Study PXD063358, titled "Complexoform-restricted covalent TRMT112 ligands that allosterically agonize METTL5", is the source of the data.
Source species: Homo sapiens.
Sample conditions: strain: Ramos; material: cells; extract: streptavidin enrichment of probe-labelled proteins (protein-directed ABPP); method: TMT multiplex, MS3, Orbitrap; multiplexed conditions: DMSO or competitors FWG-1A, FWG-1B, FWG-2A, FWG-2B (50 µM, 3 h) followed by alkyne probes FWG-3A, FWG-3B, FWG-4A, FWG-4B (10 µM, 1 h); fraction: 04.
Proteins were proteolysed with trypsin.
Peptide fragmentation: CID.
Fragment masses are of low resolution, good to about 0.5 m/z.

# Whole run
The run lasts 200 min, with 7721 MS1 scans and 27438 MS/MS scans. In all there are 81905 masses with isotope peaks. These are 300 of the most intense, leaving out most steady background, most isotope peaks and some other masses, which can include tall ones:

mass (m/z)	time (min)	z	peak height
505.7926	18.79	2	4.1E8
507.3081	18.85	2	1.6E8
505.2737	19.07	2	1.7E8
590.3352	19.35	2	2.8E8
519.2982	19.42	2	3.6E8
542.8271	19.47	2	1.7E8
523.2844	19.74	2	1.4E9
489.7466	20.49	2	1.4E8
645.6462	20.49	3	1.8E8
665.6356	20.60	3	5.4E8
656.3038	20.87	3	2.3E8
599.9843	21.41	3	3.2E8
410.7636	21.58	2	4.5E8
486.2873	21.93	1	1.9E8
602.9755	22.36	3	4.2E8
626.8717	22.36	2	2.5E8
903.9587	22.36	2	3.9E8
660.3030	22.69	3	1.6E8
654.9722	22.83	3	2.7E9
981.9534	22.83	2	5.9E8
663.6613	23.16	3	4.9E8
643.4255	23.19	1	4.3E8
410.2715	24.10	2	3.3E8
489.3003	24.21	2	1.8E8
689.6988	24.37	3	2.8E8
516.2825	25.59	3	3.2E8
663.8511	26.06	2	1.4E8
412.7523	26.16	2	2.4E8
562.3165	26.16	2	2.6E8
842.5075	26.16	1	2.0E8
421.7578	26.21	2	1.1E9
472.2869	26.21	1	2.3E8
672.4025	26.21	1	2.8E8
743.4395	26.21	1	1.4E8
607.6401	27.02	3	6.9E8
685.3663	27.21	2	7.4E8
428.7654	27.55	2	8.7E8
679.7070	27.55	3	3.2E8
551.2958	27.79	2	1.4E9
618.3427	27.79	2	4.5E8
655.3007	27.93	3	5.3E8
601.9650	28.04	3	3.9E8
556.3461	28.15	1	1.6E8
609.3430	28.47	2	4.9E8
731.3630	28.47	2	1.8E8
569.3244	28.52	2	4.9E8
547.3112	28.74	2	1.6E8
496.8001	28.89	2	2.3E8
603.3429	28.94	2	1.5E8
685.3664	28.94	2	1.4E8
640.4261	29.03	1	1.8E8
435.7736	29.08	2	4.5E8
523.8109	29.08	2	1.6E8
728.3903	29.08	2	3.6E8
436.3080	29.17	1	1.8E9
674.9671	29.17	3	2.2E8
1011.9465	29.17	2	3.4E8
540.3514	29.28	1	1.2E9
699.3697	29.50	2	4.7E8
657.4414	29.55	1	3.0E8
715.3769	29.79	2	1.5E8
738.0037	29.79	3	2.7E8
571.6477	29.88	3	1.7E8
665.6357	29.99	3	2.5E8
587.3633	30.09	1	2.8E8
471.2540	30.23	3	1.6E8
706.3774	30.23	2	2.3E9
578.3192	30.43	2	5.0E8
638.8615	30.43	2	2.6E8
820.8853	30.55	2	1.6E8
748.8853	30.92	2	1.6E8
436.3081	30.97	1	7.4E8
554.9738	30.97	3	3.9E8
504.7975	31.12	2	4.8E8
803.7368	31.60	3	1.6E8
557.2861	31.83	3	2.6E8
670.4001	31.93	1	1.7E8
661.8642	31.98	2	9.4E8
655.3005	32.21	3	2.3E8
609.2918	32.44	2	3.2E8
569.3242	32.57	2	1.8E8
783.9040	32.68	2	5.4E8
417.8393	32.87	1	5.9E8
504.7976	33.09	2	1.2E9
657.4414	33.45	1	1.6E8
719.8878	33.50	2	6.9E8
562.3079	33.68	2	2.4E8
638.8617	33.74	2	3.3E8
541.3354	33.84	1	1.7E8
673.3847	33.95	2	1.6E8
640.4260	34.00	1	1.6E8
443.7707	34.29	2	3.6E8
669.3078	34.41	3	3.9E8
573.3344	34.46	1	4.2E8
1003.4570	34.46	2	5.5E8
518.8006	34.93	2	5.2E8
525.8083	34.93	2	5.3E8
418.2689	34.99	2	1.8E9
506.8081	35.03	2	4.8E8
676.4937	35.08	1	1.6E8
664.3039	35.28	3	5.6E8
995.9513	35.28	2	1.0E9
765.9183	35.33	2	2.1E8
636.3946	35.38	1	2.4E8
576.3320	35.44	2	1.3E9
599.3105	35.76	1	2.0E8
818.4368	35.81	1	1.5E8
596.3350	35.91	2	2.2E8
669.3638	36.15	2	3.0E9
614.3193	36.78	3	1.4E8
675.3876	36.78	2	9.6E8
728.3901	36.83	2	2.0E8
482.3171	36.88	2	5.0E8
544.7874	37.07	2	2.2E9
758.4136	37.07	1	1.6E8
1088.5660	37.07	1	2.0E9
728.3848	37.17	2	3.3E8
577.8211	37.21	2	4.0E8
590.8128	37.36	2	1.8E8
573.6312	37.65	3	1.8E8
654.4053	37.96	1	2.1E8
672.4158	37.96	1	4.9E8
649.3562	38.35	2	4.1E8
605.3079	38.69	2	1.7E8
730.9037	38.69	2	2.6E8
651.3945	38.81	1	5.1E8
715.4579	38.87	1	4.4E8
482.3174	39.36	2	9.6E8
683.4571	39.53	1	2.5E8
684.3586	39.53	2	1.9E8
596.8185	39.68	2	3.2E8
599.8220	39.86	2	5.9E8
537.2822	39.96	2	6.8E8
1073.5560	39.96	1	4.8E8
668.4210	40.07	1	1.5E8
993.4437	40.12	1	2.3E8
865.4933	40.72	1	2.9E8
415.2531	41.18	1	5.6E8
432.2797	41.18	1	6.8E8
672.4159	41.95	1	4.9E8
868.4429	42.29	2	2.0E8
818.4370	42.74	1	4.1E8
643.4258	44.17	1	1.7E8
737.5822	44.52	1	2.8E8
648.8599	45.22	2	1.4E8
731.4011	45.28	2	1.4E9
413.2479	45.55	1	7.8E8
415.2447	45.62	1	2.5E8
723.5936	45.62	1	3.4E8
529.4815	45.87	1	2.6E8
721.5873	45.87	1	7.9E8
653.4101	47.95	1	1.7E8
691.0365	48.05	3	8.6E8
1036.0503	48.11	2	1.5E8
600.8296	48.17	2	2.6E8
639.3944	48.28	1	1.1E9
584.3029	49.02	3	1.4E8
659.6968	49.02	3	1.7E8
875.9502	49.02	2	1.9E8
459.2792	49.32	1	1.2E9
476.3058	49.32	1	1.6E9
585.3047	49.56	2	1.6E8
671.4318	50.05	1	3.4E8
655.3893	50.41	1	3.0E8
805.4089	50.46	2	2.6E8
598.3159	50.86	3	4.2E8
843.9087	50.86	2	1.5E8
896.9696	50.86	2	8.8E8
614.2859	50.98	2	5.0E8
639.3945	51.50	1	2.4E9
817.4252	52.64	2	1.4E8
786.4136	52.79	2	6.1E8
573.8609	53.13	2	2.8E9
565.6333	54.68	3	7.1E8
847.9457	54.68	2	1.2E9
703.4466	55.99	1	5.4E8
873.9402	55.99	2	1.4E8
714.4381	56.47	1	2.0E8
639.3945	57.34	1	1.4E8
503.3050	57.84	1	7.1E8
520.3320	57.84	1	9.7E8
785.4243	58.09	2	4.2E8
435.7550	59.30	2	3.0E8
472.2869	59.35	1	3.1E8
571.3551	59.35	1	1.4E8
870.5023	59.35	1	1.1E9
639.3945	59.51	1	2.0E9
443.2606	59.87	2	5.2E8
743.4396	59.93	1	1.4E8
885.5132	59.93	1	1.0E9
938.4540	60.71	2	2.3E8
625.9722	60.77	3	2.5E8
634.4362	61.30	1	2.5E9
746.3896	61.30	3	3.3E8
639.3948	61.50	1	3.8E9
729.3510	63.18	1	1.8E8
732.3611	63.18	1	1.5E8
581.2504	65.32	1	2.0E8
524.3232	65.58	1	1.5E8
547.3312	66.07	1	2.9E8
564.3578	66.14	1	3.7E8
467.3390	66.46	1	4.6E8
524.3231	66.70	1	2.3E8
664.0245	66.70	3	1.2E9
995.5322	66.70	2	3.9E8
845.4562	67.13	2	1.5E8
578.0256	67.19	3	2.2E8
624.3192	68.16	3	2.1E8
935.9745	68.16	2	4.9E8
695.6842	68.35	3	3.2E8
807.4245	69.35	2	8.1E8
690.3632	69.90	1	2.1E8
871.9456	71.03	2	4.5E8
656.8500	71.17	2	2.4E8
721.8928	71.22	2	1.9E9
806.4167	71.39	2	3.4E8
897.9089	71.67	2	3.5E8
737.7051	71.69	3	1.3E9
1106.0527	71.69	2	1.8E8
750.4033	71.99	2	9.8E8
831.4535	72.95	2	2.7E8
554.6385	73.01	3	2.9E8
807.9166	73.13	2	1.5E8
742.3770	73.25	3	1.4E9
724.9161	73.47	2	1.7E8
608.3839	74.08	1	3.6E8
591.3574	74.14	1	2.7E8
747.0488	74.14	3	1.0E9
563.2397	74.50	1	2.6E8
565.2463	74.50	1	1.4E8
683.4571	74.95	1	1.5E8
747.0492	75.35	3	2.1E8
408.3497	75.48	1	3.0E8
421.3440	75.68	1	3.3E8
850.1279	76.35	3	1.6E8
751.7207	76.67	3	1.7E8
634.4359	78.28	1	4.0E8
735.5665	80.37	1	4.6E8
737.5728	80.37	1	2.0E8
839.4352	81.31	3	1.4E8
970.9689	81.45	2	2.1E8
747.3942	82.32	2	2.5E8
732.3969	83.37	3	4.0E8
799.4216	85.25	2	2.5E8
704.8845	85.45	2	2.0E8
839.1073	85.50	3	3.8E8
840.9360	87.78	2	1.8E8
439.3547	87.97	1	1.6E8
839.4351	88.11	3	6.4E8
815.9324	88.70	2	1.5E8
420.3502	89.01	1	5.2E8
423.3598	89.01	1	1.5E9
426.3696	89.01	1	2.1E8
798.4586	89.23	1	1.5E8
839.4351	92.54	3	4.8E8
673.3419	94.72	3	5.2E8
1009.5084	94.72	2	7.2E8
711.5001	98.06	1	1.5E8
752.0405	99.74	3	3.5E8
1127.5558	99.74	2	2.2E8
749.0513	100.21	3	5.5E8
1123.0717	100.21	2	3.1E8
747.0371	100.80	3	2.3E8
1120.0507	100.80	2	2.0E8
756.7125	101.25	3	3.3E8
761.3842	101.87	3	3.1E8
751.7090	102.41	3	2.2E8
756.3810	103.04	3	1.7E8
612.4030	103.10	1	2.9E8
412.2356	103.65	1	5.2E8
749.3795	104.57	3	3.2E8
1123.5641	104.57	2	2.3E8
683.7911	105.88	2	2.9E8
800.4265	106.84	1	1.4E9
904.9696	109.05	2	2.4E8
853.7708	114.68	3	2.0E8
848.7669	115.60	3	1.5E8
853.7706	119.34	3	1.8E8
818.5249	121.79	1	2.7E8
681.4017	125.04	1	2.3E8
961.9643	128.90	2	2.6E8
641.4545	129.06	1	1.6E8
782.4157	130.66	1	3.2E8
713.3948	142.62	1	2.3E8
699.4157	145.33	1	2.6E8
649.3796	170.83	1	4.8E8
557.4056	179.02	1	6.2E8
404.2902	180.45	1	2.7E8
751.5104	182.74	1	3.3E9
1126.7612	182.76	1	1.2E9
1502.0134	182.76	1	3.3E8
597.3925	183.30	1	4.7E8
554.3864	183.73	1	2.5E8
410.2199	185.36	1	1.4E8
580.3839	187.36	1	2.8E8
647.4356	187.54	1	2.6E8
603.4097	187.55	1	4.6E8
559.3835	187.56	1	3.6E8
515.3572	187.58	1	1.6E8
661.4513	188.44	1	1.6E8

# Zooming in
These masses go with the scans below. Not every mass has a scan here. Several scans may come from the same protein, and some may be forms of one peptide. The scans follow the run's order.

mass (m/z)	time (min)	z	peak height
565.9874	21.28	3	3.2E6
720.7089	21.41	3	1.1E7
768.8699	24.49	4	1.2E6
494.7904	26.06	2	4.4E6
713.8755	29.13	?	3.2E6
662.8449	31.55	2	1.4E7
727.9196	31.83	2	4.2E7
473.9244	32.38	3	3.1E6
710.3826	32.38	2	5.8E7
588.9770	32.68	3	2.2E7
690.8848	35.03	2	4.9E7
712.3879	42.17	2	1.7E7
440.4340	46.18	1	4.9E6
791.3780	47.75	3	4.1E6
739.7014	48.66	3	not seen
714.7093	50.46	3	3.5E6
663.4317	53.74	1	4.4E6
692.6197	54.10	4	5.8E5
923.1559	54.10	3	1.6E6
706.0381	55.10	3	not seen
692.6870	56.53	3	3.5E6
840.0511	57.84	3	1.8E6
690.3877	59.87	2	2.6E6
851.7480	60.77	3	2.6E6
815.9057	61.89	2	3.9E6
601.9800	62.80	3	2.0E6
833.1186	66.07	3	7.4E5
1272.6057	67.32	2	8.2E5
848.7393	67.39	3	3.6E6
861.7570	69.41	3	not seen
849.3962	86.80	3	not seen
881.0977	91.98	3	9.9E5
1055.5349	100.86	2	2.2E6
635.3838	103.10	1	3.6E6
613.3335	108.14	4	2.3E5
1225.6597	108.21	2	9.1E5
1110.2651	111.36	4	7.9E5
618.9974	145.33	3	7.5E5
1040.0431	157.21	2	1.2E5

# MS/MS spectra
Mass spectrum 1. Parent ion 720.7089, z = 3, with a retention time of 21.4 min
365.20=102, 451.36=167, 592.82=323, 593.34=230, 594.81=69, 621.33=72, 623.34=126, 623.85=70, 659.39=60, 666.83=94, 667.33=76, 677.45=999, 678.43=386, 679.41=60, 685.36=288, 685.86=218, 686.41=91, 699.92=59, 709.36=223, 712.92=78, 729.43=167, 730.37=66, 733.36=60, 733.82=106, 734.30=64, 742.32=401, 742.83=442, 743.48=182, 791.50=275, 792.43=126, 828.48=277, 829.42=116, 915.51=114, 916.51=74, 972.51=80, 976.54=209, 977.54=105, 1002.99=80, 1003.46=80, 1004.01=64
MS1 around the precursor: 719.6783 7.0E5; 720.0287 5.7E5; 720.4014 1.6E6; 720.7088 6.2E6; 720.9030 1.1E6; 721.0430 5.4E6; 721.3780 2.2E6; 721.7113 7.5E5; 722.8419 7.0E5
Ions assigned: 451.36 [y1] | 677.45 [y3] | 791.50 [y4] | 976.54 [y6] | 594.81 [y8 2+] | 623.34 [y9 2+] | 666.83 [y10 2+] | 729.43 [b4] | 365.20 [b4 2+] | 828.48 [b5] | 915.51 [b6] | 972.51 [b7] | 592.82 [b9 2+] | 621.33 [b10 2+] | 685.36 [b11 2+] | 742.83 [b12 2+] | 659.39 [y3-H2O] | 733.36 [b12-H2O 2+] | 678.43 [y3 isotope] | 730.37 [b4 isotope] | 792.43 [y4 isotope] | 829.42 [b5 isotope] | 916.51 [b6 isotope] | 977.54 [y6 isotope]
Potential peptides: {"[TMTpro]-ETGHVSGPDGQNPEK[TMTpro]": 0.99}

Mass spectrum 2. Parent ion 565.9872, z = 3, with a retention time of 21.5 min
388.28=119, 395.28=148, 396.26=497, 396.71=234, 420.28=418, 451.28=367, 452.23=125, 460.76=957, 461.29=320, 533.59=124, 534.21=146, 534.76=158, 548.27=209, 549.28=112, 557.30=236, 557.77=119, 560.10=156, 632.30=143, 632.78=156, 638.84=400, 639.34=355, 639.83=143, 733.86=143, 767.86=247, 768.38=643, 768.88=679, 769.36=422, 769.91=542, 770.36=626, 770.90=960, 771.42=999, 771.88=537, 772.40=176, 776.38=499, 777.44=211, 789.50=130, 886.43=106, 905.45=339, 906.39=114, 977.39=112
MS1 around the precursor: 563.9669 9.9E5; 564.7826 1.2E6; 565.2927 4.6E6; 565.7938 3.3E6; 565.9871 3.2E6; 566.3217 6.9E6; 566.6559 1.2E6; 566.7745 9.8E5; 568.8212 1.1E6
Ions assigned: 451.28 [y1] | 396.26 [y4 2+] | 460.76 [y5 2+] | 638.84 [y9 2+] | 420.28 [b1] | 776.38 [b5] | 905.45 [b6] | 548.27 [a3] | 560.10 [parent-H2O 3+] | 452.23 [y1 isotope] | 777.44 [b5 isotope] | 906.39 [b6 isotope]
Potential peptides: {"[TMTpro]-DVGAEEPSRK[TMTpro]": 0.90}

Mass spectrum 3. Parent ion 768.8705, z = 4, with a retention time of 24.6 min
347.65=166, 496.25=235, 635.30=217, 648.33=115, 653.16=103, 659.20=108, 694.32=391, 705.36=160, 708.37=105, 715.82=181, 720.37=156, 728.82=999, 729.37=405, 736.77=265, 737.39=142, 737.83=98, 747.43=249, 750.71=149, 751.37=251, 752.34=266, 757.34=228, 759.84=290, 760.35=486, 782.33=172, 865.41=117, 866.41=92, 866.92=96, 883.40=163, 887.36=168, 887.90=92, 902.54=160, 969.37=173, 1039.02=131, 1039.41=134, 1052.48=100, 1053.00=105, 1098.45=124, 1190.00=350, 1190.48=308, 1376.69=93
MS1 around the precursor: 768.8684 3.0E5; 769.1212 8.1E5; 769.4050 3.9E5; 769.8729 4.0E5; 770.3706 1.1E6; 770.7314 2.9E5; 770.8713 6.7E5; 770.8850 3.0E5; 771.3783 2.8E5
Ions assigned: 496.25 [y4] | 694.32 [y6] | 347.65 [y6 2+] | 969.37 [y8] | 1098.45 [y9] | 866.92 [y12 2+] | 1039.41 [y15 2+] | 782.33 [b5] | 883.40 [b6] | 887.36 [b11 2+] | 1053.00 [b14 2+] | 1190.00 [b16 2+] | 865.41 [b6-H2O]
Potential peptides: {"[TMTpro]-TSSSDTLSEEK[TMTpro]NSEC[Carbamidomethyl]DPTPSHR": 0.90}

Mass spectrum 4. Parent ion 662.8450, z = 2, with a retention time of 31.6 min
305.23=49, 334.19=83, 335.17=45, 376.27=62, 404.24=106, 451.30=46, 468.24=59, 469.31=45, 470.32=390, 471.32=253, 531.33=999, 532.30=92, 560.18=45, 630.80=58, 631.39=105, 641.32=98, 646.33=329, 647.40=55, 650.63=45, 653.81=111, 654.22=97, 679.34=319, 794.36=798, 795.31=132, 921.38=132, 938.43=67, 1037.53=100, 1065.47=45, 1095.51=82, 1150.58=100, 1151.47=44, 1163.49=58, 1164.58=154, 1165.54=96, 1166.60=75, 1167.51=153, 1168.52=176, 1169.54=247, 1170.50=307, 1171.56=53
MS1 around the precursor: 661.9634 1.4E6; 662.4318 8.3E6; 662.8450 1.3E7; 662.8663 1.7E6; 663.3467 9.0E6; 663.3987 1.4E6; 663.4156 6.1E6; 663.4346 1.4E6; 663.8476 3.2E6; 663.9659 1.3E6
Ions assigned: 531.33 [y5] | 646.33 [y6] | 921.38 [y8] | 404.24 [b1] | 679.34 [b3] | 794.36 [b4] | 938.43 [b6] | 1037.53 [b7] | 1150.58 [b8] | 376.27 [a1] | 653.81 [parent-H2O 2+] | 532.30 [y5 isotope] | 647.40 [y6 isotope] | 795.31 [b4 isotope] | 1151.47 [b8 isotope]
Potential peptides: {"[TMTpro]-VC[Carbamidomethyl]DDSGVIR": 0.99}

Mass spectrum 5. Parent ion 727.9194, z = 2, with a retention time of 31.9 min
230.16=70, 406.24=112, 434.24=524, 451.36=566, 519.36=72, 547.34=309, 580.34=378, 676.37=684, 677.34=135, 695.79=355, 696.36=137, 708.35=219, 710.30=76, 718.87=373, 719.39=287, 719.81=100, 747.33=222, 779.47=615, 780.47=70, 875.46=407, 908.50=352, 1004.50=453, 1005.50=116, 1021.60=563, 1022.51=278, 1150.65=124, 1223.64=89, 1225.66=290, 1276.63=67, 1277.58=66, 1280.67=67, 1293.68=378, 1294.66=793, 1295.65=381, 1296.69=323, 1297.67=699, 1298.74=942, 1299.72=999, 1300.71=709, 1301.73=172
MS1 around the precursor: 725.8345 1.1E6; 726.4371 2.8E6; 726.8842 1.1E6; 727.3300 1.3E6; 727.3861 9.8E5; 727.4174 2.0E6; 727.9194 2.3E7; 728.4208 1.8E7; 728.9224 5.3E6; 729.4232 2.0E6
Ions assigned: 451.36 [y1] | 580.34 [y2] | 708.35 [y3] | 779.47 [y4] | 908.50 [y5] | 1021.60 [y6] | 434.24 [b1] | 547.34 [b2] | 676.37 [b3] | 747.33 [b4] | 875.46 [b5] | 1004.50 [b6] | 406.24 [a1] | 519.36 [a2] | 718.87 [parent-H2O 2+] | 677.34 [b3 isotope] | 780.47 [y4 isotope] | 1005.50 [b6 isotope] | 1022.51 [y6 isotope]
Potential peptides: {"[TMTpro]-ELEAQEK[TMTpro]": 0.95}

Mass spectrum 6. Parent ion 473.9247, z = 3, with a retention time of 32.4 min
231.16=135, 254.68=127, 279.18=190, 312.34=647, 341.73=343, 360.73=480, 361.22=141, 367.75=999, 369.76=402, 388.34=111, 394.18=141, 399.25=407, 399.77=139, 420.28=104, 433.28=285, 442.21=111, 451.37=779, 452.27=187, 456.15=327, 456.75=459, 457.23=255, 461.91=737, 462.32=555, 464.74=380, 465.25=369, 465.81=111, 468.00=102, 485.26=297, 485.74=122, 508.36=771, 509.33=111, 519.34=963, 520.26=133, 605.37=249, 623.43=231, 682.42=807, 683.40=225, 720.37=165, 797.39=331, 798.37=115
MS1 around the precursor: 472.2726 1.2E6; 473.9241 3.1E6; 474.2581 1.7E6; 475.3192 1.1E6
Ions assigned: 451.37 [y1] | 508.36 [y2] | 254.68 [y2 2+] | 623.43 [y3] | 312.34 [y3 2+] | 369.76 [y4 2+] | 420.28 [b1] | 519.34 [b2] | 682.42 [b3] | 797.39 [b4] | 399.25 [b4 2+] | 456.75 [b5 2+] | 485.26 [b6 2+] | 433.28 [y1-H2O] | 605.37 [y3-H2O] | 720.37 [y4-H2O] | 468.00 [parent-H2O 3+] | 452.27 [y1 isotope] | 509.33 [y2 isotope] | 520.26 [b2 isotope] | 683.40 [b3 isotope] | 798.37 [b4 isotope]
Potential peptides: {"[TMTpro]-DVYDDGK[TMTpro]": 0.99}

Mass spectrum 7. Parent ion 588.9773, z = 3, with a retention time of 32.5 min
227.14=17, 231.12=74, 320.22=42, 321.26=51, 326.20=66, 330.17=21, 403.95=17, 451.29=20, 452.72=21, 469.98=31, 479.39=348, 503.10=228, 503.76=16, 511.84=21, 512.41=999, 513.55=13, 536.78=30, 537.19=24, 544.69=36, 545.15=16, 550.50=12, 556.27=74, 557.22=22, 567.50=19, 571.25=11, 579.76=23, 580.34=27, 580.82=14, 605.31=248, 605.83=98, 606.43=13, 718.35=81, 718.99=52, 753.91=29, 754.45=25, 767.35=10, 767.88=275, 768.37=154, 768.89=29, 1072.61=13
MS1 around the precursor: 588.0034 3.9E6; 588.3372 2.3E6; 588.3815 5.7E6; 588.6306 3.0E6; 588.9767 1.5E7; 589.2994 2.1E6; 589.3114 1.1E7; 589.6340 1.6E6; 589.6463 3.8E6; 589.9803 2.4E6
Ions assigned: 231.12 [y2] | 330.17 [y3] | 556.27 [y5] | 452.72 [b6 2+] | 1072.61 [b8] | 536.78 [b8 2+] | 605.31 [b9 2+] | 718.35 [b11 2+] | 479.39 [b11 3+] | 767.88 [b12 2+] | 512.41 [b12 3+] | 557.22 [y5 isotope]
Potential peptides: {"[TMTpro]-RGESGLPAHPEVPD": 0.90}

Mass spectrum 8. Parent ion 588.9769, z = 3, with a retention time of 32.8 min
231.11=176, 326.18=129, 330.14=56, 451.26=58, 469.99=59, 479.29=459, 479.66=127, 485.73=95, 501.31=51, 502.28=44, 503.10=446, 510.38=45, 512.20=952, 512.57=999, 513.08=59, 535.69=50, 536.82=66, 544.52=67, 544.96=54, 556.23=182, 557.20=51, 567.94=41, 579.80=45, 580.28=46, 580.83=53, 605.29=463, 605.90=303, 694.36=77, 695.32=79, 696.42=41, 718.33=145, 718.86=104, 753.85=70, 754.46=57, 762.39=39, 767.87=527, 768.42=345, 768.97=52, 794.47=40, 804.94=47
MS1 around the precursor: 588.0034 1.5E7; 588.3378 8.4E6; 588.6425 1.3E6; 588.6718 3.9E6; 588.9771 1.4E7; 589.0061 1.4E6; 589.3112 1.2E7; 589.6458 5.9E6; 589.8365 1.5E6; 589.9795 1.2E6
Same precursor as scan 7 and at about the same time. Shared peaks include that scan's b9 2+, b11 2+, b11 3+, b12 2+, b12 3+, y2, y3 and y5.
Ions assigned: 231.11 [y2] | 330.14 [y3] | 556.23 [y5] | 536.82 [b8 2+] | 605.29 [b9 2+] | 718.33 [b11 2+] | 479.29 [b11 3+] | 767.87 [b12 2+] | 512.57 [b12 3+] | 557.20 [y5 isotope]
Potential peptides: {"[TMTpro]-RGESGLPAHPEVPD": 0.90}

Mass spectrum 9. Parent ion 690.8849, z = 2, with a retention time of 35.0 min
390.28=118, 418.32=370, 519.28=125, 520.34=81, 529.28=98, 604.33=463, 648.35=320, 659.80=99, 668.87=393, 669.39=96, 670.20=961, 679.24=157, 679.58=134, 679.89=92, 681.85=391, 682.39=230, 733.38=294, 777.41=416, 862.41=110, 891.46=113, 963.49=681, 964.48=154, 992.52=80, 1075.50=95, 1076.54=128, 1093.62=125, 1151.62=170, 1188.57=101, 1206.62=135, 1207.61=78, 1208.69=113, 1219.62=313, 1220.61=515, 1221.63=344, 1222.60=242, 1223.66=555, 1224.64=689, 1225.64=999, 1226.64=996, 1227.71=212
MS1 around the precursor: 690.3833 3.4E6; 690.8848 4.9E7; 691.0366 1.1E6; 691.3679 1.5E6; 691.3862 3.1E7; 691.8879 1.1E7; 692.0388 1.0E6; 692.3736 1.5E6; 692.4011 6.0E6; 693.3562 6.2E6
Ions assigned: 604.33 [y5] | 733.38 [y6] | 862.41 [y7] | 963.49 [y8] | 418.32 [b1] | 519.28 [b2] | 648.35 [b3] | 777.41 [b4] | 891.46 [b5] | 992.52 [b6] | 1093.62 [b7] | 1206.62 [b8] | 1075.50 [b7-H2O] | 1076.54 [b7-NH3] | 1188.57 [b8-H2O] | 390.28 [a1] | 681.85 [parent-H2O 2+] | 964.48 [y8 isotope] | 1207.61 [b8 isotope]
Potential peptides: {"[TMTpro]-LTEENTTLR": 0.99}

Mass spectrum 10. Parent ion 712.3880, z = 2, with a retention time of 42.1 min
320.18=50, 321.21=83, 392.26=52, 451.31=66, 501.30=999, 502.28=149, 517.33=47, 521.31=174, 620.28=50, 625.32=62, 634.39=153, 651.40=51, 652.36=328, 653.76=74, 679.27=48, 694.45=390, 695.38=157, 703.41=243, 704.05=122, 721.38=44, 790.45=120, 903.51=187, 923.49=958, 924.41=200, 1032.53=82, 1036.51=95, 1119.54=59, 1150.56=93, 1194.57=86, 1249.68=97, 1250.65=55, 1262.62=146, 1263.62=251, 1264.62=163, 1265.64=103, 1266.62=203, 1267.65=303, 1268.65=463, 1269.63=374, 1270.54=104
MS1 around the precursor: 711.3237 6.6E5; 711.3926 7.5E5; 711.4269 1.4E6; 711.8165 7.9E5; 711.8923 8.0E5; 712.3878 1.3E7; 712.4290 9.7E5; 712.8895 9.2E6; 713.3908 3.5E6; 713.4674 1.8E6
Ions assigned: 501.30 [y4] | 790.45 [y7] | 903.51 [y8] | 1032.53 [y9] | 392.26 [b1] | 521.31 [b2] | 634.39 [b3] | 721.38 [b4] | 923.49 [b6] | 1036.51 [b7] | 1150.56 [b8] | 1249.68 [b9] | 703.41 [y6 or b4-H2O] | 502.28 [y4 isotope] | 924.41 [b6 isotope] | 1250.65 [b9 isotope]
Potential peptides: {"[TMTpro]-SELSSDINVR": 0.99}

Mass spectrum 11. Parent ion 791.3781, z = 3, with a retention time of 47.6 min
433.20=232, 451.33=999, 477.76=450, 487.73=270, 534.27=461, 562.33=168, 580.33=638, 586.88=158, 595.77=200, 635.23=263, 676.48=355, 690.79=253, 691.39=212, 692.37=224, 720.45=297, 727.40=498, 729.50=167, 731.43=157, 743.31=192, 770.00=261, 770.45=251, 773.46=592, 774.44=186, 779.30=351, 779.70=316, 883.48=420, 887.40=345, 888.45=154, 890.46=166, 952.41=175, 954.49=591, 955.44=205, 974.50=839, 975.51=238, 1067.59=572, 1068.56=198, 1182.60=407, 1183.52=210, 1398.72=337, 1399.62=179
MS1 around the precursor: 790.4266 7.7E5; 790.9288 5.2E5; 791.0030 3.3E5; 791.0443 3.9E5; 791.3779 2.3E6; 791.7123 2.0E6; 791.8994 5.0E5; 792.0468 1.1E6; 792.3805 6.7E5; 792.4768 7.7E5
Ions assigned: 451.33 [y1] | 580.33 [y2] | 727.40 [y3] | 887.40 [y4] | 974.50 [y5] | 487.73 [y5 2+] | 595.77 [y7 2+] | 433.20 [b2] | 562.33 [b3] | 720.45 [b5] | 883.48 [b6] | 954.49 [b7] | 477.76 [b7 2+] | 1067.59 [b8] | 1182.60 [b9] | 635.23 [b10 2+] | 1398.72 [b11] | 743.31 [b12 2+] | 690.79 [b11-H2O 2+] | 952.41 [b15-H2O 2+] | 692.37 [a5] | 534.27 [b8 2+ or a3] | 888.45 [y4 isotope] | 955.44 [b7 isotope] | 975.51 [y5 isotope] | 1068.56 [b8 isotope] | 1183.52 [b9 isotope] | 1399.62 [b11 isotope]
Potential peptides: {"[TMTpro]-AGEGTYALDSESC[Carbamidomethyl]M[Oxidation]EK[TMTpro]": 0.99}

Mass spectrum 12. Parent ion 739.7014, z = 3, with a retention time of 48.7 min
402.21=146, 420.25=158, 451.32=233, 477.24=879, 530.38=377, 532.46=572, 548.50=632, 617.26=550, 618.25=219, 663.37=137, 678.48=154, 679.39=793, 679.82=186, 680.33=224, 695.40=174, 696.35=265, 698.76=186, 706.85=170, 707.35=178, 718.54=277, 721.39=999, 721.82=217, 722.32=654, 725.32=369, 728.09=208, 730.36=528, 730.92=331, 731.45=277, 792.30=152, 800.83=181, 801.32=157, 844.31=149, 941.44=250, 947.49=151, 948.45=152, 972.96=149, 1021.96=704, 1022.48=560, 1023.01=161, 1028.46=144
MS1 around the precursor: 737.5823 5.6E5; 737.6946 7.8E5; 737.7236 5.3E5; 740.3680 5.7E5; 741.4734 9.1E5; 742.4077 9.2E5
Ions assigned: 402.21 [y3] | 530.38 [y4] | 617.26 [y5] | 730.36 [y6] | 725.32 [b4] | 941.44 [b6] | 1028.46 [b7] | 679.82 [b10 2+] | 800.83 [b12 2+] | 844.31 [b13 2+] | 1021.96 [b16 2+] | 707.35 [b4-H2O] | 618.25 [y5 isotope]
Potential peptides: {"[TMTpro]-SGYISESENSEISQQVR": 0.90}

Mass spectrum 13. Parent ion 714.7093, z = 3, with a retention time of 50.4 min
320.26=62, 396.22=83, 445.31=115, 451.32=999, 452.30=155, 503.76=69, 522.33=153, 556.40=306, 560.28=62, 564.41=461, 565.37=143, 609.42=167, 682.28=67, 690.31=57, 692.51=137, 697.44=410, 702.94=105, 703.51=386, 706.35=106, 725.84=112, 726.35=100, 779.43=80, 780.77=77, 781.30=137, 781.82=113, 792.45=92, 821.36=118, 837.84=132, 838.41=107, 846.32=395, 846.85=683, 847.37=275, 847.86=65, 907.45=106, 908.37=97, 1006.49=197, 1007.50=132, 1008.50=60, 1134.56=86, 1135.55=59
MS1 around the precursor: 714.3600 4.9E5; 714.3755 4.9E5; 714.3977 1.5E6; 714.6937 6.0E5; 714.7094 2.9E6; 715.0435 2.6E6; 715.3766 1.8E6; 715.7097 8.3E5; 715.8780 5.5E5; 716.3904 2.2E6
Ions assigned: 451.32 [y1] | 564.41 [y2] | 692.51 [y3] | 779.43 [y4] | 792.45 [b5] | 907.45 [b6] | 1006.49 [b7] | 503.76 [b7 2+] | 1134.56 [b8] | 682.28 [b10 2+] | 725.84 [b11 2+] | 846.85 [b13 2+] | 609.42 [y8-H2O 2+] | 780.77 [b12-H2O 2+] | 452.30 [y1 isotope] | 565.37 [y2 isotope] | 1007.50 [b7 isotope] | 1135.55 [b8 isotope]
Potential peptides: {"[TMTpro]-GIDSDDVQDNSQLK[TMTpro]": 0.99}

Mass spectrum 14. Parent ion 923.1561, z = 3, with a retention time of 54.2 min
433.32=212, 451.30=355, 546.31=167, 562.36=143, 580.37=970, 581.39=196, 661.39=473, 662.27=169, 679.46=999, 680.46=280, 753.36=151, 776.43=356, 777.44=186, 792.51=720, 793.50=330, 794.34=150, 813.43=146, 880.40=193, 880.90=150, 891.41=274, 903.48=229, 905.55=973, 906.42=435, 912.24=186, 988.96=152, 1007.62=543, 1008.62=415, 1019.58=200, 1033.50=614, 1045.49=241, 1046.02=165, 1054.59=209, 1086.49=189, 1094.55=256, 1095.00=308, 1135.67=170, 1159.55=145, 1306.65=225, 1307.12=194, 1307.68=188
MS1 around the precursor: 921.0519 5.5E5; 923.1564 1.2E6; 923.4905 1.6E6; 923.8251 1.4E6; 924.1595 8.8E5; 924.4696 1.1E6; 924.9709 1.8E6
Ions assigned: 451.30 [y1] | 580.37 [y2] | 679.46 [y3] | 792.51 [y4] | 1007.62 [y6] | 1135.67 [y7] | 1019.58 [b6] | 753.36 [b10 2+] | 880.90 [b12 2+] | 988.96 [b14 2+] | 1045.49 [b15 2+] | 1095.00 [b16 2+] | 1159.55 [b17 2+] | 433.32 [y1-H2O] | 562.36 [y2-H2O] | 661.39 [y3-H2O] | 903.48 [y5-NH3] | 581.39 [y2 isotope] | 662.27 [y3-H2O isotope] | 680.46 [y3 isotope] | 793.50 [y4 isotope] | 1008.62 [y6 isotope]
Potential peptides: {"QLDDK[TMTpro]DEEINQQSQLVEK[TMTpro]": 0.90}

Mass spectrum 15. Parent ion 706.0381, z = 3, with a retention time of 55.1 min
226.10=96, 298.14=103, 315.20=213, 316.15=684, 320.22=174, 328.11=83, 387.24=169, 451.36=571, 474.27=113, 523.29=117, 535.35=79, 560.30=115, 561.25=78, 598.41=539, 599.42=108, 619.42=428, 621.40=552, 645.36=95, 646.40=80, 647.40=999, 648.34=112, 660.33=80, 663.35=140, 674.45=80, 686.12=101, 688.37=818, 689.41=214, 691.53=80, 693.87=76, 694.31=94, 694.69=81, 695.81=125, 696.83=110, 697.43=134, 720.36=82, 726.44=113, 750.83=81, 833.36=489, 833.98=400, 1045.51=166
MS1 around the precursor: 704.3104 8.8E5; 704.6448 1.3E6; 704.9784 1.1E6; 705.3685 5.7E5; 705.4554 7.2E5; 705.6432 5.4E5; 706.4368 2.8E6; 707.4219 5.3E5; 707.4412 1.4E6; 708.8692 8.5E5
Ions assigned: 451.36 [y1] | 226.10 [y1 2+] | 598.41 [y2] | 726.44 [y3] | 535.35 [b2] | 663.35 [b3] | 720.36 [b4] | 1045.51 [b7] | 523.29 [b7 2+] | 695.81 [b10 2+] | 833.36 [b12 2+] | 750.83 [b11-H2O 2+] | 645.36 [b3-H2O or b9 2+] | 599.42 [y2 isotope]
Potential peptides: {"[TMTpro]-TEQGPQ[Deamidated]VDETQFK[TMTpro]": 0.75}

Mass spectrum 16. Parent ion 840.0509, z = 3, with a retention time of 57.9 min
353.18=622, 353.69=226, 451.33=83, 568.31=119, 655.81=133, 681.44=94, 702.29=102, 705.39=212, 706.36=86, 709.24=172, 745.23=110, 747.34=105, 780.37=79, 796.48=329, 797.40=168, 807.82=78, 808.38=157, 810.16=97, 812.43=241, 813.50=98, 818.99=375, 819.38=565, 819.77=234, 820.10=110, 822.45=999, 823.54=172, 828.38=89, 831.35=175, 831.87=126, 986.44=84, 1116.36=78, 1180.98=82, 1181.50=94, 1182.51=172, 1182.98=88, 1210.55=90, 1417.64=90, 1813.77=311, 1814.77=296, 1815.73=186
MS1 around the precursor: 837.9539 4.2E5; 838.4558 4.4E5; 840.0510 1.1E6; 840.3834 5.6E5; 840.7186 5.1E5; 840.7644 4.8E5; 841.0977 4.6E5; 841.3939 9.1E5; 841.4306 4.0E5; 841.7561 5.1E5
Ions assigned: 745.23 [y5] | 986.44 [y7] | 1813.77 [y14] | 705.39 [b3] | 353.18 [b3 2+] | 702.29 [b9 2+] | 831.35 [b11 2+] | 568.31 [y4-NH3] | 706.36 [b3 isotope] | 1814.77 [y14 isotope]
Potential peptides: {"[TMTpro]-REDPQAC[Carbamidomethyl]IEEQLC[Carbamidomethyl]YSC[Carbamidomethyl]R": 0.90}

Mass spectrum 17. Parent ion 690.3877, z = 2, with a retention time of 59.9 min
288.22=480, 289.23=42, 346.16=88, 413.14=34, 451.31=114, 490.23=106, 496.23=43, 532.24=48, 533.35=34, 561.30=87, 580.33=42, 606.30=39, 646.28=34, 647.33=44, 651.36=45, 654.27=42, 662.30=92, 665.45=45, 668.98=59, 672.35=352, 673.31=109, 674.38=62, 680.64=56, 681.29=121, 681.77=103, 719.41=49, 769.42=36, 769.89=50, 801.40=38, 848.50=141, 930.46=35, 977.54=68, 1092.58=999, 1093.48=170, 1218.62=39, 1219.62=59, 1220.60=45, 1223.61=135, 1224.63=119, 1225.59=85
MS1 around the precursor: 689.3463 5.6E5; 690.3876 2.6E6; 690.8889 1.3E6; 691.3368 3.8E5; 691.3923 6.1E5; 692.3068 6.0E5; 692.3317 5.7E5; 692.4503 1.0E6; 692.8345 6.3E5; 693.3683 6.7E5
Ions assigned: 288.22 [y2] | 532.24 [y4] | 606.30 [b3] | 719.41 [b4] | 848.50 [b5] | 977.54 [b6] | 1092.58 [b7] | 681.29 [parent-H2O 2+] | 1093.48 [b7 isotope]
Potential peptides: {"[TMTpro]-STLLEEDIR": 0.95}

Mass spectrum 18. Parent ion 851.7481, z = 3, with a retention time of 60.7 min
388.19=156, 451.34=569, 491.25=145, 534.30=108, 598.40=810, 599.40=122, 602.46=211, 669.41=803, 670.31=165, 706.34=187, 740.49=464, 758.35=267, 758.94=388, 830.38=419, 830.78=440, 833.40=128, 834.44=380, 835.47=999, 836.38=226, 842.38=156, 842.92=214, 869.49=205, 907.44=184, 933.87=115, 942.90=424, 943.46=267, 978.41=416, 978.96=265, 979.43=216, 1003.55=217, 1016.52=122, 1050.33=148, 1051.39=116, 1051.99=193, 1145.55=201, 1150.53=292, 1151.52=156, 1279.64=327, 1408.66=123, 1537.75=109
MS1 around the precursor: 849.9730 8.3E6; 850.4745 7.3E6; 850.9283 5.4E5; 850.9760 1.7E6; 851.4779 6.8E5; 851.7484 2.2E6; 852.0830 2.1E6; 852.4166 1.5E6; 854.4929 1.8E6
Ions assigned: 451.34 [y1] | 598.40 [y2] | 669.41 [y3] | 740.49 [y4] | 869.49 [y5] | 1016.52 [y6] | 1145.55 [y7] | 491.25 [b2] | 706.34 [b4] | 835.47 [b5] | 1003.55 [b7] | 1150.53 [b8] | 1279.64 [b9] | 1408.66 [b10] | 1537.75 [b11] | 842.92 [b12 2+] | 907.44 [b13 2+] | 942.90 [b14 2+] | 978.41 [b15 2+] | 1051.99 [b16 2+] | 933.87 [b14-H2O 2+] | 599.40 [y2 isotope] | 670.31 [y3 isotope] | 836.38 [b5 isotope] | 1151.52 [b8 isotope]
Potential peptides: {"[TMTpro]-SVSQEPAFEEEM[Oxidation]EAAM[Oxidation]K[TMTpro]": 0.99}

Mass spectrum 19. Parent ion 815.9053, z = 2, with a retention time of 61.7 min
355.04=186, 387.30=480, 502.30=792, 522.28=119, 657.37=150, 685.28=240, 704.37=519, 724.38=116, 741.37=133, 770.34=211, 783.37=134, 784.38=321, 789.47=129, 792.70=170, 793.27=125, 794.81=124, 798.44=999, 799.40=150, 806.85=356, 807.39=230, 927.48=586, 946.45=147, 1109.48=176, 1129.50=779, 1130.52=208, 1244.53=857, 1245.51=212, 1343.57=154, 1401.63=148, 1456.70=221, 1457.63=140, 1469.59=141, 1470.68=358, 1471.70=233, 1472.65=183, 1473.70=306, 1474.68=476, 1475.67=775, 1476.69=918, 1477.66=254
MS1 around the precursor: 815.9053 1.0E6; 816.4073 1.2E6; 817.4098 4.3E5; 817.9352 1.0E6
Ions assigned: 387.30 [y3] | 502.30 [y4] | 704.37 [y6] | 946.45 [y8] | 1109.48 [y9] | 522.28 [b2] | 685.28 [b3] | 798.44 [b4] | 927.48 [b5] | 1129.50 [b7] | 1244.53 [b8] | 1343.57 [b9] | 1456.70 [b10] | 657.37 [a3] | 770.34 [a4] | 806.85 [parent-H2O 2+] | 799.40 [b4 isotope] | 1130.52 [b7 isotope] | 1245.51 [b8 isotope] | 1457.63 [b10 isotope]
Potential peptides: {"[TMTpro]-GC[Carbamidomethyl]YLESDDVLR": 0.99}

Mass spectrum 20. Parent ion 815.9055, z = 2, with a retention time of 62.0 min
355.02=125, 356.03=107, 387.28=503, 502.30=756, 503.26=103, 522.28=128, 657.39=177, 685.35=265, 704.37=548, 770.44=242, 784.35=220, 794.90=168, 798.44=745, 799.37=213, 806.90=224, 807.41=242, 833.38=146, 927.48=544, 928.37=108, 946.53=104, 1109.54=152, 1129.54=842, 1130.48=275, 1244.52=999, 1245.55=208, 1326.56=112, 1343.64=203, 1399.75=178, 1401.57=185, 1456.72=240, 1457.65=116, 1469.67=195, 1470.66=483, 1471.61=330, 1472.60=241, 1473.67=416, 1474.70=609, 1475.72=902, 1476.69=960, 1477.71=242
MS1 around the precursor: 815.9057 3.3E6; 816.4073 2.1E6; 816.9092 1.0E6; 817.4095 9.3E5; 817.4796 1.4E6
Same precursor as scan 19 and at about the same time. Shared peaks include scan 19's b8, b9, b10, y3, y4, y6, y8 and y9.
Ions assigned: 387.28 [y3] | 502.30 [y4] | 704.37 [y6] | 833.38 [y7] | 946.53 [y8] | 1109.54 [y9] | 522.28 [b2] | 685.35 [b3] | 798.44 [b4] | 927.48 [b5] | 1129.54 [b7] | 1244.52 [b8] | 1343.64 [b9] | 1456.72 [b10] | 657.39 [a3] | 770.44 [a4] | 806.90 [parent-H2O 2+] | 503.26 [y4 isotope] | 799.37 [b4 isotope] | 928.37 [b5 isotope] | 1130.48 [b7 isotope] | 1245.55 [b8 isotope] | 1457.65 [b10 isotope]
Potential peptides: {"[TMTpro]-GC[Carbamidomethyl]YLESDDVLR": 0.99}

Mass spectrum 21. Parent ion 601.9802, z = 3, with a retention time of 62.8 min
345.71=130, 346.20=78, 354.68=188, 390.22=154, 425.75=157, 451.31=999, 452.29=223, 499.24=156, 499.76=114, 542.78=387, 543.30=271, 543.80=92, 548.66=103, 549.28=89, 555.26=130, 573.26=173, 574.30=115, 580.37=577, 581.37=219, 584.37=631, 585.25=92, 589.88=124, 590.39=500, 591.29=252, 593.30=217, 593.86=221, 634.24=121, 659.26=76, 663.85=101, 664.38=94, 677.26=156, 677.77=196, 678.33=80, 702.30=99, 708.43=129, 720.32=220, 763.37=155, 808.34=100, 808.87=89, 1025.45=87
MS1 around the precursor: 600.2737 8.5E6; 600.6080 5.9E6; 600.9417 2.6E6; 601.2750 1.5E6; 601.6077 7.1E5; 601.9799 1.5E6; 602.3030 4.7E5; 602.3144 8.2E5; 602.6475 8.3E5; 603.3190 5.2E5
Ions assigned: 451.31 [y1] | 580.37 [y2] | 708.43 [y3] | 354.68 [y3 2+] | 390.22 [y4 2+] | 425.75 [y5 2+] | 499.24 [y6 2+] | 542.78 [y7 2+] | 663.85 [y9 2+] | 808.34 [y12 2+] | 720.32 [b7] | 1025.45 [b10] | 548.66 [b11 2+] | 677.77 [b13 2+] | 573.26 [b6-H2O] | 702.30 [b7-H2O] | 452.29 [y1 isotope] | 581.37 [y2 isotope]
Potential peptides: {"STTSTIESFAAQEK[TMTpro]": 0.99}

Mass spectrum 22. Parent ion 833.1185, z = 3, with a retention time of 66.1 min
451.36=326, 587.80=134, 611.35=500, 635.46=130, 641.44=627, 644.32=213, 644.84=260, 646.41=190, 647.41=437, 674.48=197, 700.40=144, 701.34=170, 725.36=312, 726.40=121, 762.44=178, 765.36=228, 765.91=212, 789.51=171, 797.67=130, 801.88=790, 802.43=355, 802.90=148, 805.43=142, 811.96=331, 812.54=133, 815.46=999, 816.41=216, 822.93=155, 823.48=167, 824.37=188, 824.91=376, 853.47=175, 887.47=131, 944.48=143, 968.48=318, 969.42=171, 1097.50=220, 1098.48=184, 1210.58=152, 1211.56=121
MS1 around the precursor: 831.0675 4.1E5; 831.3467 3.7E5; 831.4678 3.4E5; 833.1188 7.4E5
Ions assigned: 451.36 [y1] | 611.35 [y2] | 725.36 [y3] | 853.47 [y4] | 968.48 [y5] | 1097.50 [y6] | 1210.58 [y7] | 587.80 [b7 2+] | 644.84 [b8 2+] | 701.34 [b9 2+] | 765.36 [b10 2+] | 822.93 [b11 2+] | 887.47 [b12 2+] | 944.48 [b13 2+] | 635.46 [b8-H2O 2+] | 647.41 [a3] | 726.40 [y3 isotope] | 969.42 [y5 isotope] | 1098.48 [y6 isotope] | 1211.56 [y7 isotope]
Potential peptides: {"K[TMTpro]LEEEQIILEDQNC[Carbamidomethyl]K[TMTpro]": 0.80, "[TMTpro]-KLEEEQIILEDQNC[Carbamidomethyl]K[TMTpro]": 0.15}

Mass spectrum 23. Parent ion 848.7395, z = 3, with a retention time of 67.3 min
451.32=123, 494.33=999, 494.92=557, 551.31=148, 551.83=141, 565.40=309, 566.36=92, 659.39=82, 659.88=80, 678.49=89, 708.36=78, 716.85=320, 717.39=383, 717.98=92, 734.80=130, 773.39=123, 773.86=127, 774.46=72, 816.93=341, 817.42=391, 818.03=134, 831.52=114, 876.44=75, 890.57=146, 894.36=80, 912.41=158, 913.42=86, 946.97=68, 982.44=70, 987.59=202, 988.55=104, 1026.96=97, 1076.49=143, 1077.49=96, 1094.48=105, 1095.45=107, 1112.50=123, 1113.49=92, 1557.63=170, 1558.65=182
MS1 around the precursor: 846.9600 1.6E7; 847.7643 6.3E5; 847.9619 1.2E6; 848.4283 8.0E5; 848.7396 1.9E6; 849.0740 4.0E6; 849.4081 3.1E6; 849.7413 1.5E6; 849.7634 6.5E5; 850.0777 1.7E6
Ions assigned: 451.32 [y1] | 565.40 [y2] | 678.49 [y3] | 890.57 [y5] | 987.59 [y6] | 494.33 [y6 2+] | 551.31 [y7 2+] | 659.39 [y9 2+] | 716.85 [y10 2+] | 773.86 [y11 2+] | 816.93 [y12 2+] | 946.97 [y15 2+] | 1026.96 [y16 2+] | 912.41 [b8] | 1112.50 [b10] | 1557.63 [b14] | 876.44 [b16 2+] | 894.36 [b8-H2O] | 1094.48 [b10-H2O] | 566.36 [y2 isotope] | 913.42 [b8 isotope] | 988.55 [y6 isotope] | 1113.49 [b10 isotope] | 1558.65 [b14 isotope]
Potential peptides: {"SLEYC[Carbamidomethyl]STASIDSENPPDLNK[TMTpro]": 0.99}

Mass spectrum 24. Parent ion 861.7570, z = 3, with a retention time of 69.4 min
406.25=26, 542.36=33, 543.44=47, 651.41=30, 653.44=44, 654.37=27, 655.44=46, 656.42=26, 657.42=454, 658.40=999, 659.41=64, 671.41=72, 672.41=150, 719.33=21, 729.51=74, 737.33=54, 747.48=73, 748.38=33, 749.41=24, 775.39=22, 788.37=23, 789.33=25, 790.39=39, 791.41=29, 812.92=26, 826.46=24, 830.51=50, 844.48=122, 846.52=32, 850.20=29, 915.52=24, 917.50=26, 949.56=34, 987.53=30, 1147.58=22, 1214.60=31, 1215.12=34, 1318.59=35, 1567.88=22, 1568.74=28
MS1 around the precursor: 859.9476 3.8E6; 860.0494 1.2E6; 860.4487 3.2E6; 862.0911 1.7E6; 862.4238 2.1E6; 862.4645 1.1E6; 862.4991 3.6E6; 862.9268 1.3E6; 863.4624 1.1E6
Ions assigned: 789.33 [y7] | 846.52 [y8] | 1147.58 [b9] | 542.36 [y5-NH3] | 657.42 [y6-NH3]
Potential peptides: {"[TMTpro]-GSALDDAVNPLHENGDDSLSPR": 0.90}

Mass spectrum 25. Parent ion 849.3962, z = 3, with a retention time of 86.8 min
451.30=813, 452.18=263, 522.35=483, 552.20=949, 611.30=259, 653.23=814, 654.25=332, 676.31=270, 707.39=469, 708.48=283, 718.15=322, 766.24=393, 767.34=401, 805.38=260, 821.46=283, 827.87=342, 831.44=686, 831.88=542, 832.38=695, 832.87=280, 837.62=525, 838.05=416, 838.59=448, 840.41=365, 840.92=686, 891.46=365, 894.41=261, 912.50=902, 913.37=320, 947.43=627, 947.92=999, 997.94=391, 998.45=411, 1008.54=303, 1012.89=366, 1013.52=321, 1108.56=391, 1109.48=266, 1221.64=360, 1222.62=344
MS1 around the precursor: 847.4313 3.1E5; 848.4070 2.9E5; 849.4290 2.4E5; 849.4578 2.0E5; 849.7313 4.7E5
Ions assigned: 552.20 [y4] | 653.23 [y5] | 766.24 [y6] | 894.41 [y7] | 1008.54 [y8] | 912.50 [b5] | 1108.56 [b7] | 1221.64 [b8] | 611.30 [b8 2+] | 676.31 [b9 2+] | 947.92 [b14 2+] | 998.45 [b15 2+] | 654.25 [y5 isotope] | 913.37 [b5 isotope] | 1109.48 [b7 isotope] | 1222.62 [b8 isotope]
Potential peptides: {"[TMTpro]-TEDDFPVIETSNQLTC[Carbamidomethyl]GC[Carbamidomethyl]R": 0.99}

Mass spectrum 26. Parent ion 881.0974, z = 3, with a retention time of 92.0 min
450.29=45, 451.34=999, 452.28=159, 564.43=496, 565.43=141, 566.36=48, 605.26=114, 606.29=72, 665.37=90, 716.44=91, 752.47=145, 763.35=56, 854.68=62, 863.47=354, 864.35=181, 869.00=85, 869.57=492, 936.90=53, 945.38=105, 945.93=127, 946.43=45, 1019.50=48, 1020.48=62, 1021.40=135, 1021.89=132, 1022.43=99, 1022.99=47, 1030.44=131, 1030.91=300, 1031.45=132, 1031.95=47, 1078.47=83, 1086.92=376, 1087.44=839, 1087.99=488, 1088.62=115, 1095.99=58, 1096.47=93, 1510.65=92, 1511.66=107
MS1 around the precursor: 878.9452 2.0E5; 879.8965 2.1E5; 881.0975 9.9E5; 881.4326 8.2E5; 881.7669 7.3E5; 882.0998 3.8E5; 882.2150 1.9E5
Ions assigned: 451.34 [y1] | 564.43 [y2] | 665.37 [y3] | 752.47 [y4] | 1019.50 [y15 2+] | 605.26 [b5] | 763.35 [b7] | 1020.48 [b9] | 1510.65 [b13] | 945.38 [b16 2+] | 1096.47 [b19 2+] | 1030.91 [b18-H2O 2+] | 1087.44 [b19-H2O 2+] | 863.47 [y5-H2O or a8] | 452.28 [y1 isotope] | 565.43 [y2 isotope] | 1511.66 [b13 isotope]
Potential peptides: {"VYDQVGTQEFEDVSYESTLK[TMTpro]": 0.90}

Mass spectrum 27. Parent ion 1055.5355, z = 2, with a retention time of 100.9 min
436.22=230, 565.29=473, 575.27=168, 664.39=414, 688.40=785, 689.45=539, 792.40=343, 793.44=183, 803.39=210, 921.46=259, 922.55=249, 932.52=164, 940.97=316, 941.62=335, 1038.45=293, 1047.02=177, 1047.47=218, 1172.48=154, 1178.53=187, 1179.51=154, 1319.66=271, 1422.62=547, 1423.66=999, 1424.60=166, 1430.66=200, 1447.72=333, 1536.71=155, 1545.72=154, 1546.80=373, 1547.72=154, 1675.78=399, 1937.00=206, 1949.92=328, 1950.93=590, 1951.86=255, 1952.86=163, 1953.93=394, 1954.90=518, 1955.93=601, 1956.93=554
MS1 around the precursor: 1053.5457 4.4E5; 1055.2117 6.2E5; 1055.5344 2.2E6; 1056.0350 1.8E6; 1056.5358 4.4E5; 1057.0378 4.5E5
Ions assigned: 575.27 [y5] | 688.40 [y6] | 803.39 [y7] | 932.52 [y8] | 1545.72 [y13] | 436.22 [b1] | 565.29 [b2] | 664.39 [b3] | 792.40 [b4] | 921.46 [b5] | 1178.53 [b7] | 1422.62 [b9] | 1172.48 [y10-NH3] | 1047.47 [parent-NH3 2+] | 793.44 [b4 isotope] | 1179.51 [b7 isotope]
Potential peptides: {"[TMTpro]-MEVQEQEEDISSLIR": 0.99}

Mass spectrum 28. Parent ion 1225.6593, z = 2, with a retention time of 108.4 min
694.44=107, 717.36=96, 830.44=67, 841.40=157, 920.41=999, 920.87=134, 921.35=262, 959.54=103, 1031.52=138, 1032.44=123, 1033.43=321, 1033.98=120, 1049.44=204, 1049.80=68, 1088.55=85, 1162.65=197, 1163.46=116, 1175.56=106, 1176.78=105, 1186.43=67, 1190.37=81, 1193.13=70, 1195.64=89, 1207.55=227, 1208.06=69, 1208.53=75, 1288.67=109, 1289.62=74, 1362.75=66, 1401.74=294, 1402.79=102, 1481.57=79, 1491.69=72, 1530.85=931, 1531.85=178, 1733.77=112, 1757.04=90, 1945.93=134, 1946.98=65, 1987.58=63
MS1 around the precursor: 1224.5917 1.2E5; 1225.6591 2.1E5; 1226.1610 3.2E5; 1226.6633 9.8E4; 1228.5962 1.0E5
Ions assigned: 694.44 [y3] | 920.41 [y5] | 1049.44 [y6] | 1162.65 [y7] | 1362.75 [y9] | 1491.69 [y10] | 1733.77 [y12] | 1945.93 [y14] | 717.36 [b4] | 830.44 [b5] | 959.54 [b6] | 1088.55 [b7] | 1175.56 [b8] | 1288.67 [b9] | 1401.74 [b10] | 1530.85 [b11] | 1757.04 [b13] | 1031.52 [y6-H2O] | 1163.46 [y7 isotope] | 1289.62 [b9 isotope] | 1402.79 [b10 isotope] | 1531.85 [b11 isotope] | 1946.98 [y14 isotope]
Potential peptides: {"[TMTpro]-VTPDIEESLLEPENEK[TMTpro]": 0.99}

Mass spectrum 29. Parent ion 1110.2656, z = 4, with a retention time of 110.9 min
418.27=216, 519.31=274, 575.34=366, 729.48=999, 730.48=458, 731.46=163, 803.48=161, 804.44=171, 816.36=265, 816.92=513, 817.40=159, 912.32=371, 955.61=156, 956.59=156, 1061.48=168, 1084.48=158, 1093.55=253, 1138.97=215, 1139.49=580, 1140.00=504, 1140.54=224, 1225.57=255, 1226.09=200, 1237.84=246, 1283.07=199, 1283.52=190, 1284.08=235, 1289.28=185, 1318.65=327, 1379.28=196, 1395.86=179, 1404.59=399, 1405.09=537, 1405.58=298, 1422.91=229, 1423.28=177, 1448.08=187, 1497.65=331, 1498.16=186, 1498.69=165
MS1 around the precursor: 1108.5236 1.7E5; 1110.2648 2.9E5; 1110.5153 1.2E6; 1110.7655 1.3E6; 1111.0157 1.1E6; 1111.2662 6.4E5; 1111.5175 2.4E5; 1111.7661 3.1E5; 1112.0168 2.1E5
Ions assigned: 575.34 [y5] | 803.48 [y7] | 1061.48 [y9] | 1318.65 [y11] | 1139.49 [y19 2+] | 1283.07 [y22 2+] | 1404.59 [y24 2+] | 418.27 [b1] | 519.31 [b2] | 729.48 [b4] | 955.61 [b6] | 730.48 [b4 isotope]
Potential peptides: {"[TMTpro]-LTPLPEDNSM[Oxidation]NVDQDGDPSDRM[Oxidation]EVQEQEEDISSLIR": 0.90}

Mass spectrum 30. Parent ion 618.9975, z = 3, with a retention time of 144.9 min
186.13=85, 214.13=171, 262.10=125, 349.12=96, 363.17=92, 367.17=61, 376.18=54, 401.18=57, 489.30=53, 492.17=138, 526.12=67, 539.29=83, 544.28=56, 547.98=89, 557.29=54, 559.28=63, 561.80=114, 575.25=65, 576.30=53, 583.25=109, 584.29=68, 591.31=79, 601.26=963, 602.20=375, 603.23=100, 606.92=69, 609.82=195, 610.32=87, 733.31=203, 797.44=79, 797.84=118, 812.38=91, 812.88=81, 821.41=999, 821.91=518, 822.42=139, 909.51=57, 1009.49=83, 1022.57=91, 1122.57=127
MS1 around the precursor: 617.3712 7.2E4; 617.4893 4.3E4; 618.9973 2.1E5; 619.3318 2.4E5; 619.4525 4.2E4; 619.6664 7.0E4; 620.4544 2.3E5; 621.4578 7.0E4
Ions assigned: 262.10 [y2] | 363.17 [y3] | 492.17 [y4] | 733.31 [y6] | 367.17 [y6 2+] | 821.41 [y14 2+] | 214.13 [b2] | 539.29 [b5] | 1009.49 [b9] | 1122.57 [b10] | 561.80 [b10 2+] | 797.84 [b14 2+] | 812.38 [y14-H2O 2+] | 186.13 [a2] | 609.82 [b11-H2O 2+ or b11-NH3 2+]
Potential peptides: {"NVPLDEIDLLIQETSR": 0.90}

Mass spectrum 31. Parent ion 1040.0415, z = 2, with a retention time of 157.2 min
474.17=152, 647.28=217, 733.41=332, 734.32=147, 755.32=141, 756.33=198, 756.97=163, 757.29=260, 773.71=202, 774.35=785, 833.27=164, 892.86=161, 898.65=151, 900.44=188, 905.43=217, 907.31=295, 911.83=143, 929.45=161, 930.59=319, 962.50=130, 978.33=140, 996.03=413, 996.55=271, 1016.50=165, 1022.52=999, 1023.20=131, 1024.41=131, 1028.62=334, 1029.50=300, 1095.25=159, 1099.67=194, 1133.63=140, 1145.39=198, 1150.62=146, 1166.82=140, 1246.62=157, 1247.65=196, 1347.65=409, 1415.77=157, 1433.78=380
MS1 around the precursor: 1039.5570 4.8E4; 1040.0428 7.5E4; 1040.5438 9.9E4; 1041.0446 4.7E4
Ions assigned: nothing assigned
Potential peptides: unidentified

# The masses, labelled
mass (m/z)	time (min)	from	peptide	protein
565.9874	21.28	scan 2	[TMTpro]-DVGAEEPSRK[TMTpro]	ATAD5
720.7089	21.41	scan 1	[TMTpro]-ETGHVSGPDGQNPEK[TMTpro]	FANCI
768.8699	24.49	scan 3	[TMTpro]-TSSSDTLSEEK[TMTpro]NSEC[Carbamidomethyl]DPTPSHR	FANCD2
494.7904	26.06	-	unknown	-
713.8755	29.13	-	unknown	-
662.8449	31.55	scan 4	[TMTpro]-VC[Carbamidomethyl]DDSGVIR	ZNF451
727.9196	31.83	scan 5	[TMTpro]-ELEAQEK[TMTpro]	PES1 (or a close relative)
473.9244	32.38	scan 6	[TMTpro]-DVYDDGK[TMTpro]	RPS6KA1 (or a close relative)
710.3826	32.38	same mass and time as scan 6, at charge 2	[TMTpro]-DVYDDGK[TMTpro]	RPS6KA1 (or a close relative)
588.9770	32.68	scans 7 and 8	[TMTpro]-RGESGLPAHPEVPD	LIMK1
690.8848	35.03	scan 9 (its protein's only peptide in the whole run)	[TMTpro]-LTEENTTLR	PEG10 (rests on one peptide)
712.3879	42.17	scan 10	[TMTpro]-SELSSDINVR	TMEM131L
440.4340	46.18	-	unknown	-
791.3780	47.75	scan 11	[TMTpro]-AGEGTYALDSESC[Carbamidomethyl]M[Oxidation]EK[TMTpro]	PES1
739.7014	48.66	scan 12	[TMTpro]-SGYISESENSEISQQVR	ATAD5
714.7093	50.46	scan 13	[TMTpro]-GIDSDDVQDNSQLK[TMTpro]	ATAD5
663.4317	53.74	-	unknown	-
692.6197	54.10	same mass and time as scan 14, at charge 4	QLDDK[TMTpro]DEEINQQSQLVEK[TMTpro]	KIF5B
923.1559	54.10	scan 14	QLDDK[TMTpro]DEEINQQSQLVEK[TMTpro]	KIF5B
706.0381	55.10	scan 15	[TMTpro]-TEQGPQ[Deamidated]VDETQFK[TMTpro] (uncertain)	ALDH2, if the peptide is right
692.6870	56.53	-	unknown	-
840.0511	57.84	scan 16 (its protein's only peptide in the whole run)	[TMTpro]-REDPQAC[Carbamidomethyl]IEEQLC[Carbamidomethyl]YSC[Carbamidomethyl]R	CTU2 (rests on one peptide)
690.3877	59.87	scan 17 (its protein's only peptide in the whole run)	[TMTpro]-STLLEEDIR	SPATA2 (rests on one peptide)
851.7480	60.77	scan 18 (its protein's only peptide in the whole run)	[TMTpro]-SVSQEPAFEEEM[Oxidation]EAAM[Oxidation]K[TMTpro]	SNX19 (rests on one peptide)
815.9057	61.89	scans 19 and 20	[TMTpro]-GC[Carbamidomethyl]YLESDDVLR	TMEM131L
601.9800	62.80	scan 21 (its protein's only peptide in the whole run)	STTSTIESFAAQEK[TMTpro]	LUC7L3 (rests on one peptide)
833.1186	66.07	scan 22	K[TMTpro]LEEEQIILEDQNC[Carbamidomethyl]K[TMTpro] (site uncertain)	MYH9
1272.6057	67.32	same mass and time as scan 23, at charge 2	SLEYC[Carbamidomethyl]STASIDSENPPDLNK[TMTpro]	PRKDC
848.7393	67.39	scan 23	SLEYC[Carbamidomethyl]STASIDSENPPDLNK[TMTpro]	PRKDC
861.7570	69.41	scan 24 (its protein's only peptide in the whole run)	[TMTpro]-GSALDDAVNPLHENGDDSLSPR	PHF20 (rests on one peptide)
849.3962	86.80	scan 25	[TMTpro]-TEDDFPVIETSNQLTC[Carbamidomethyl]GC[Carbamidomethyl]R	ZNF451
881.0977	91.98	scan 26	VYDQVGTQEFEDVSYESTLK[TMTpro]	THOP1
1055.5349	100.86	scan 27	[TMTpro]-MEVQEQEEDISSLIR	PRKDC
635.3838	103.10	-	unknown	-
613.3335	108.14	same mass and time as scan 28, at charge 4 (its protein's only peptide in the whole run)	[TMTpro]-VTPDIEESLLEPENEK[TMTpro]	SAFB2 (rests on one peptide)
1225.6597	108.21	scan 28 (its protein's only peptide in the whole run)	[TMTpro]-VTPDIEESLLEPENEK[TMTpro]	SAFB2 (rests on one peptide)
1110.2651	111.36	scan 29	[TMTpro]-LTPLPEDNSM[Oxidation]NVDQDGDPSDRM[Oxidation]EVQEQEEDISSLIR	PRKDC
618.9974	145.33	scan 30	NVPLDEIDLLIQETSR	LIMK1
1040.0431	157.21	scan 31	unknown	-

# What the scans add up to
- Scans 2, 12 and 13: 3 peptides of ATPase family AAA domain-containing protein 5 (ATAD5, Q96QE3). These scans cover residues 302-318, 611-624 and 1287-1296 of its 1844 residues.
- Scans 4 and 25: 2 peptides of E3 SUMO-protein ligase ZNF451 (ZNF451, Q9Y4E5). These scans cover residues 506-514 and 707-725 of its 1061 residues.
- Scans 5 and 11: 2 peptides of Pescadillo homolog (PES1, O00541). These scans cover residues 260-275 and 316-322 of its 588 residues. 1 of the peptides could also come from a close relative.
- Scans 7, 8 and 30: 2 peptides of LIM domain kinase 1 (LIMK1, P53667). These scans cover residues 233-248 and 634-647 of its 647 residues.
- Scans 10, 19 and 20: 2 peptides of Transmembrane protein 131-like (TMEM131L, A2VDJ0). These scans cover residues 247-257 and 1247-1256 of its 1609 residues.
- Scans 23, 27 and 29: 3 peptides of DNA-dependent protein kinase catalytic subunit (PRKDC, P78527). These scans cover residues 3010-3029 and 3197-3232 of its 4128 residues.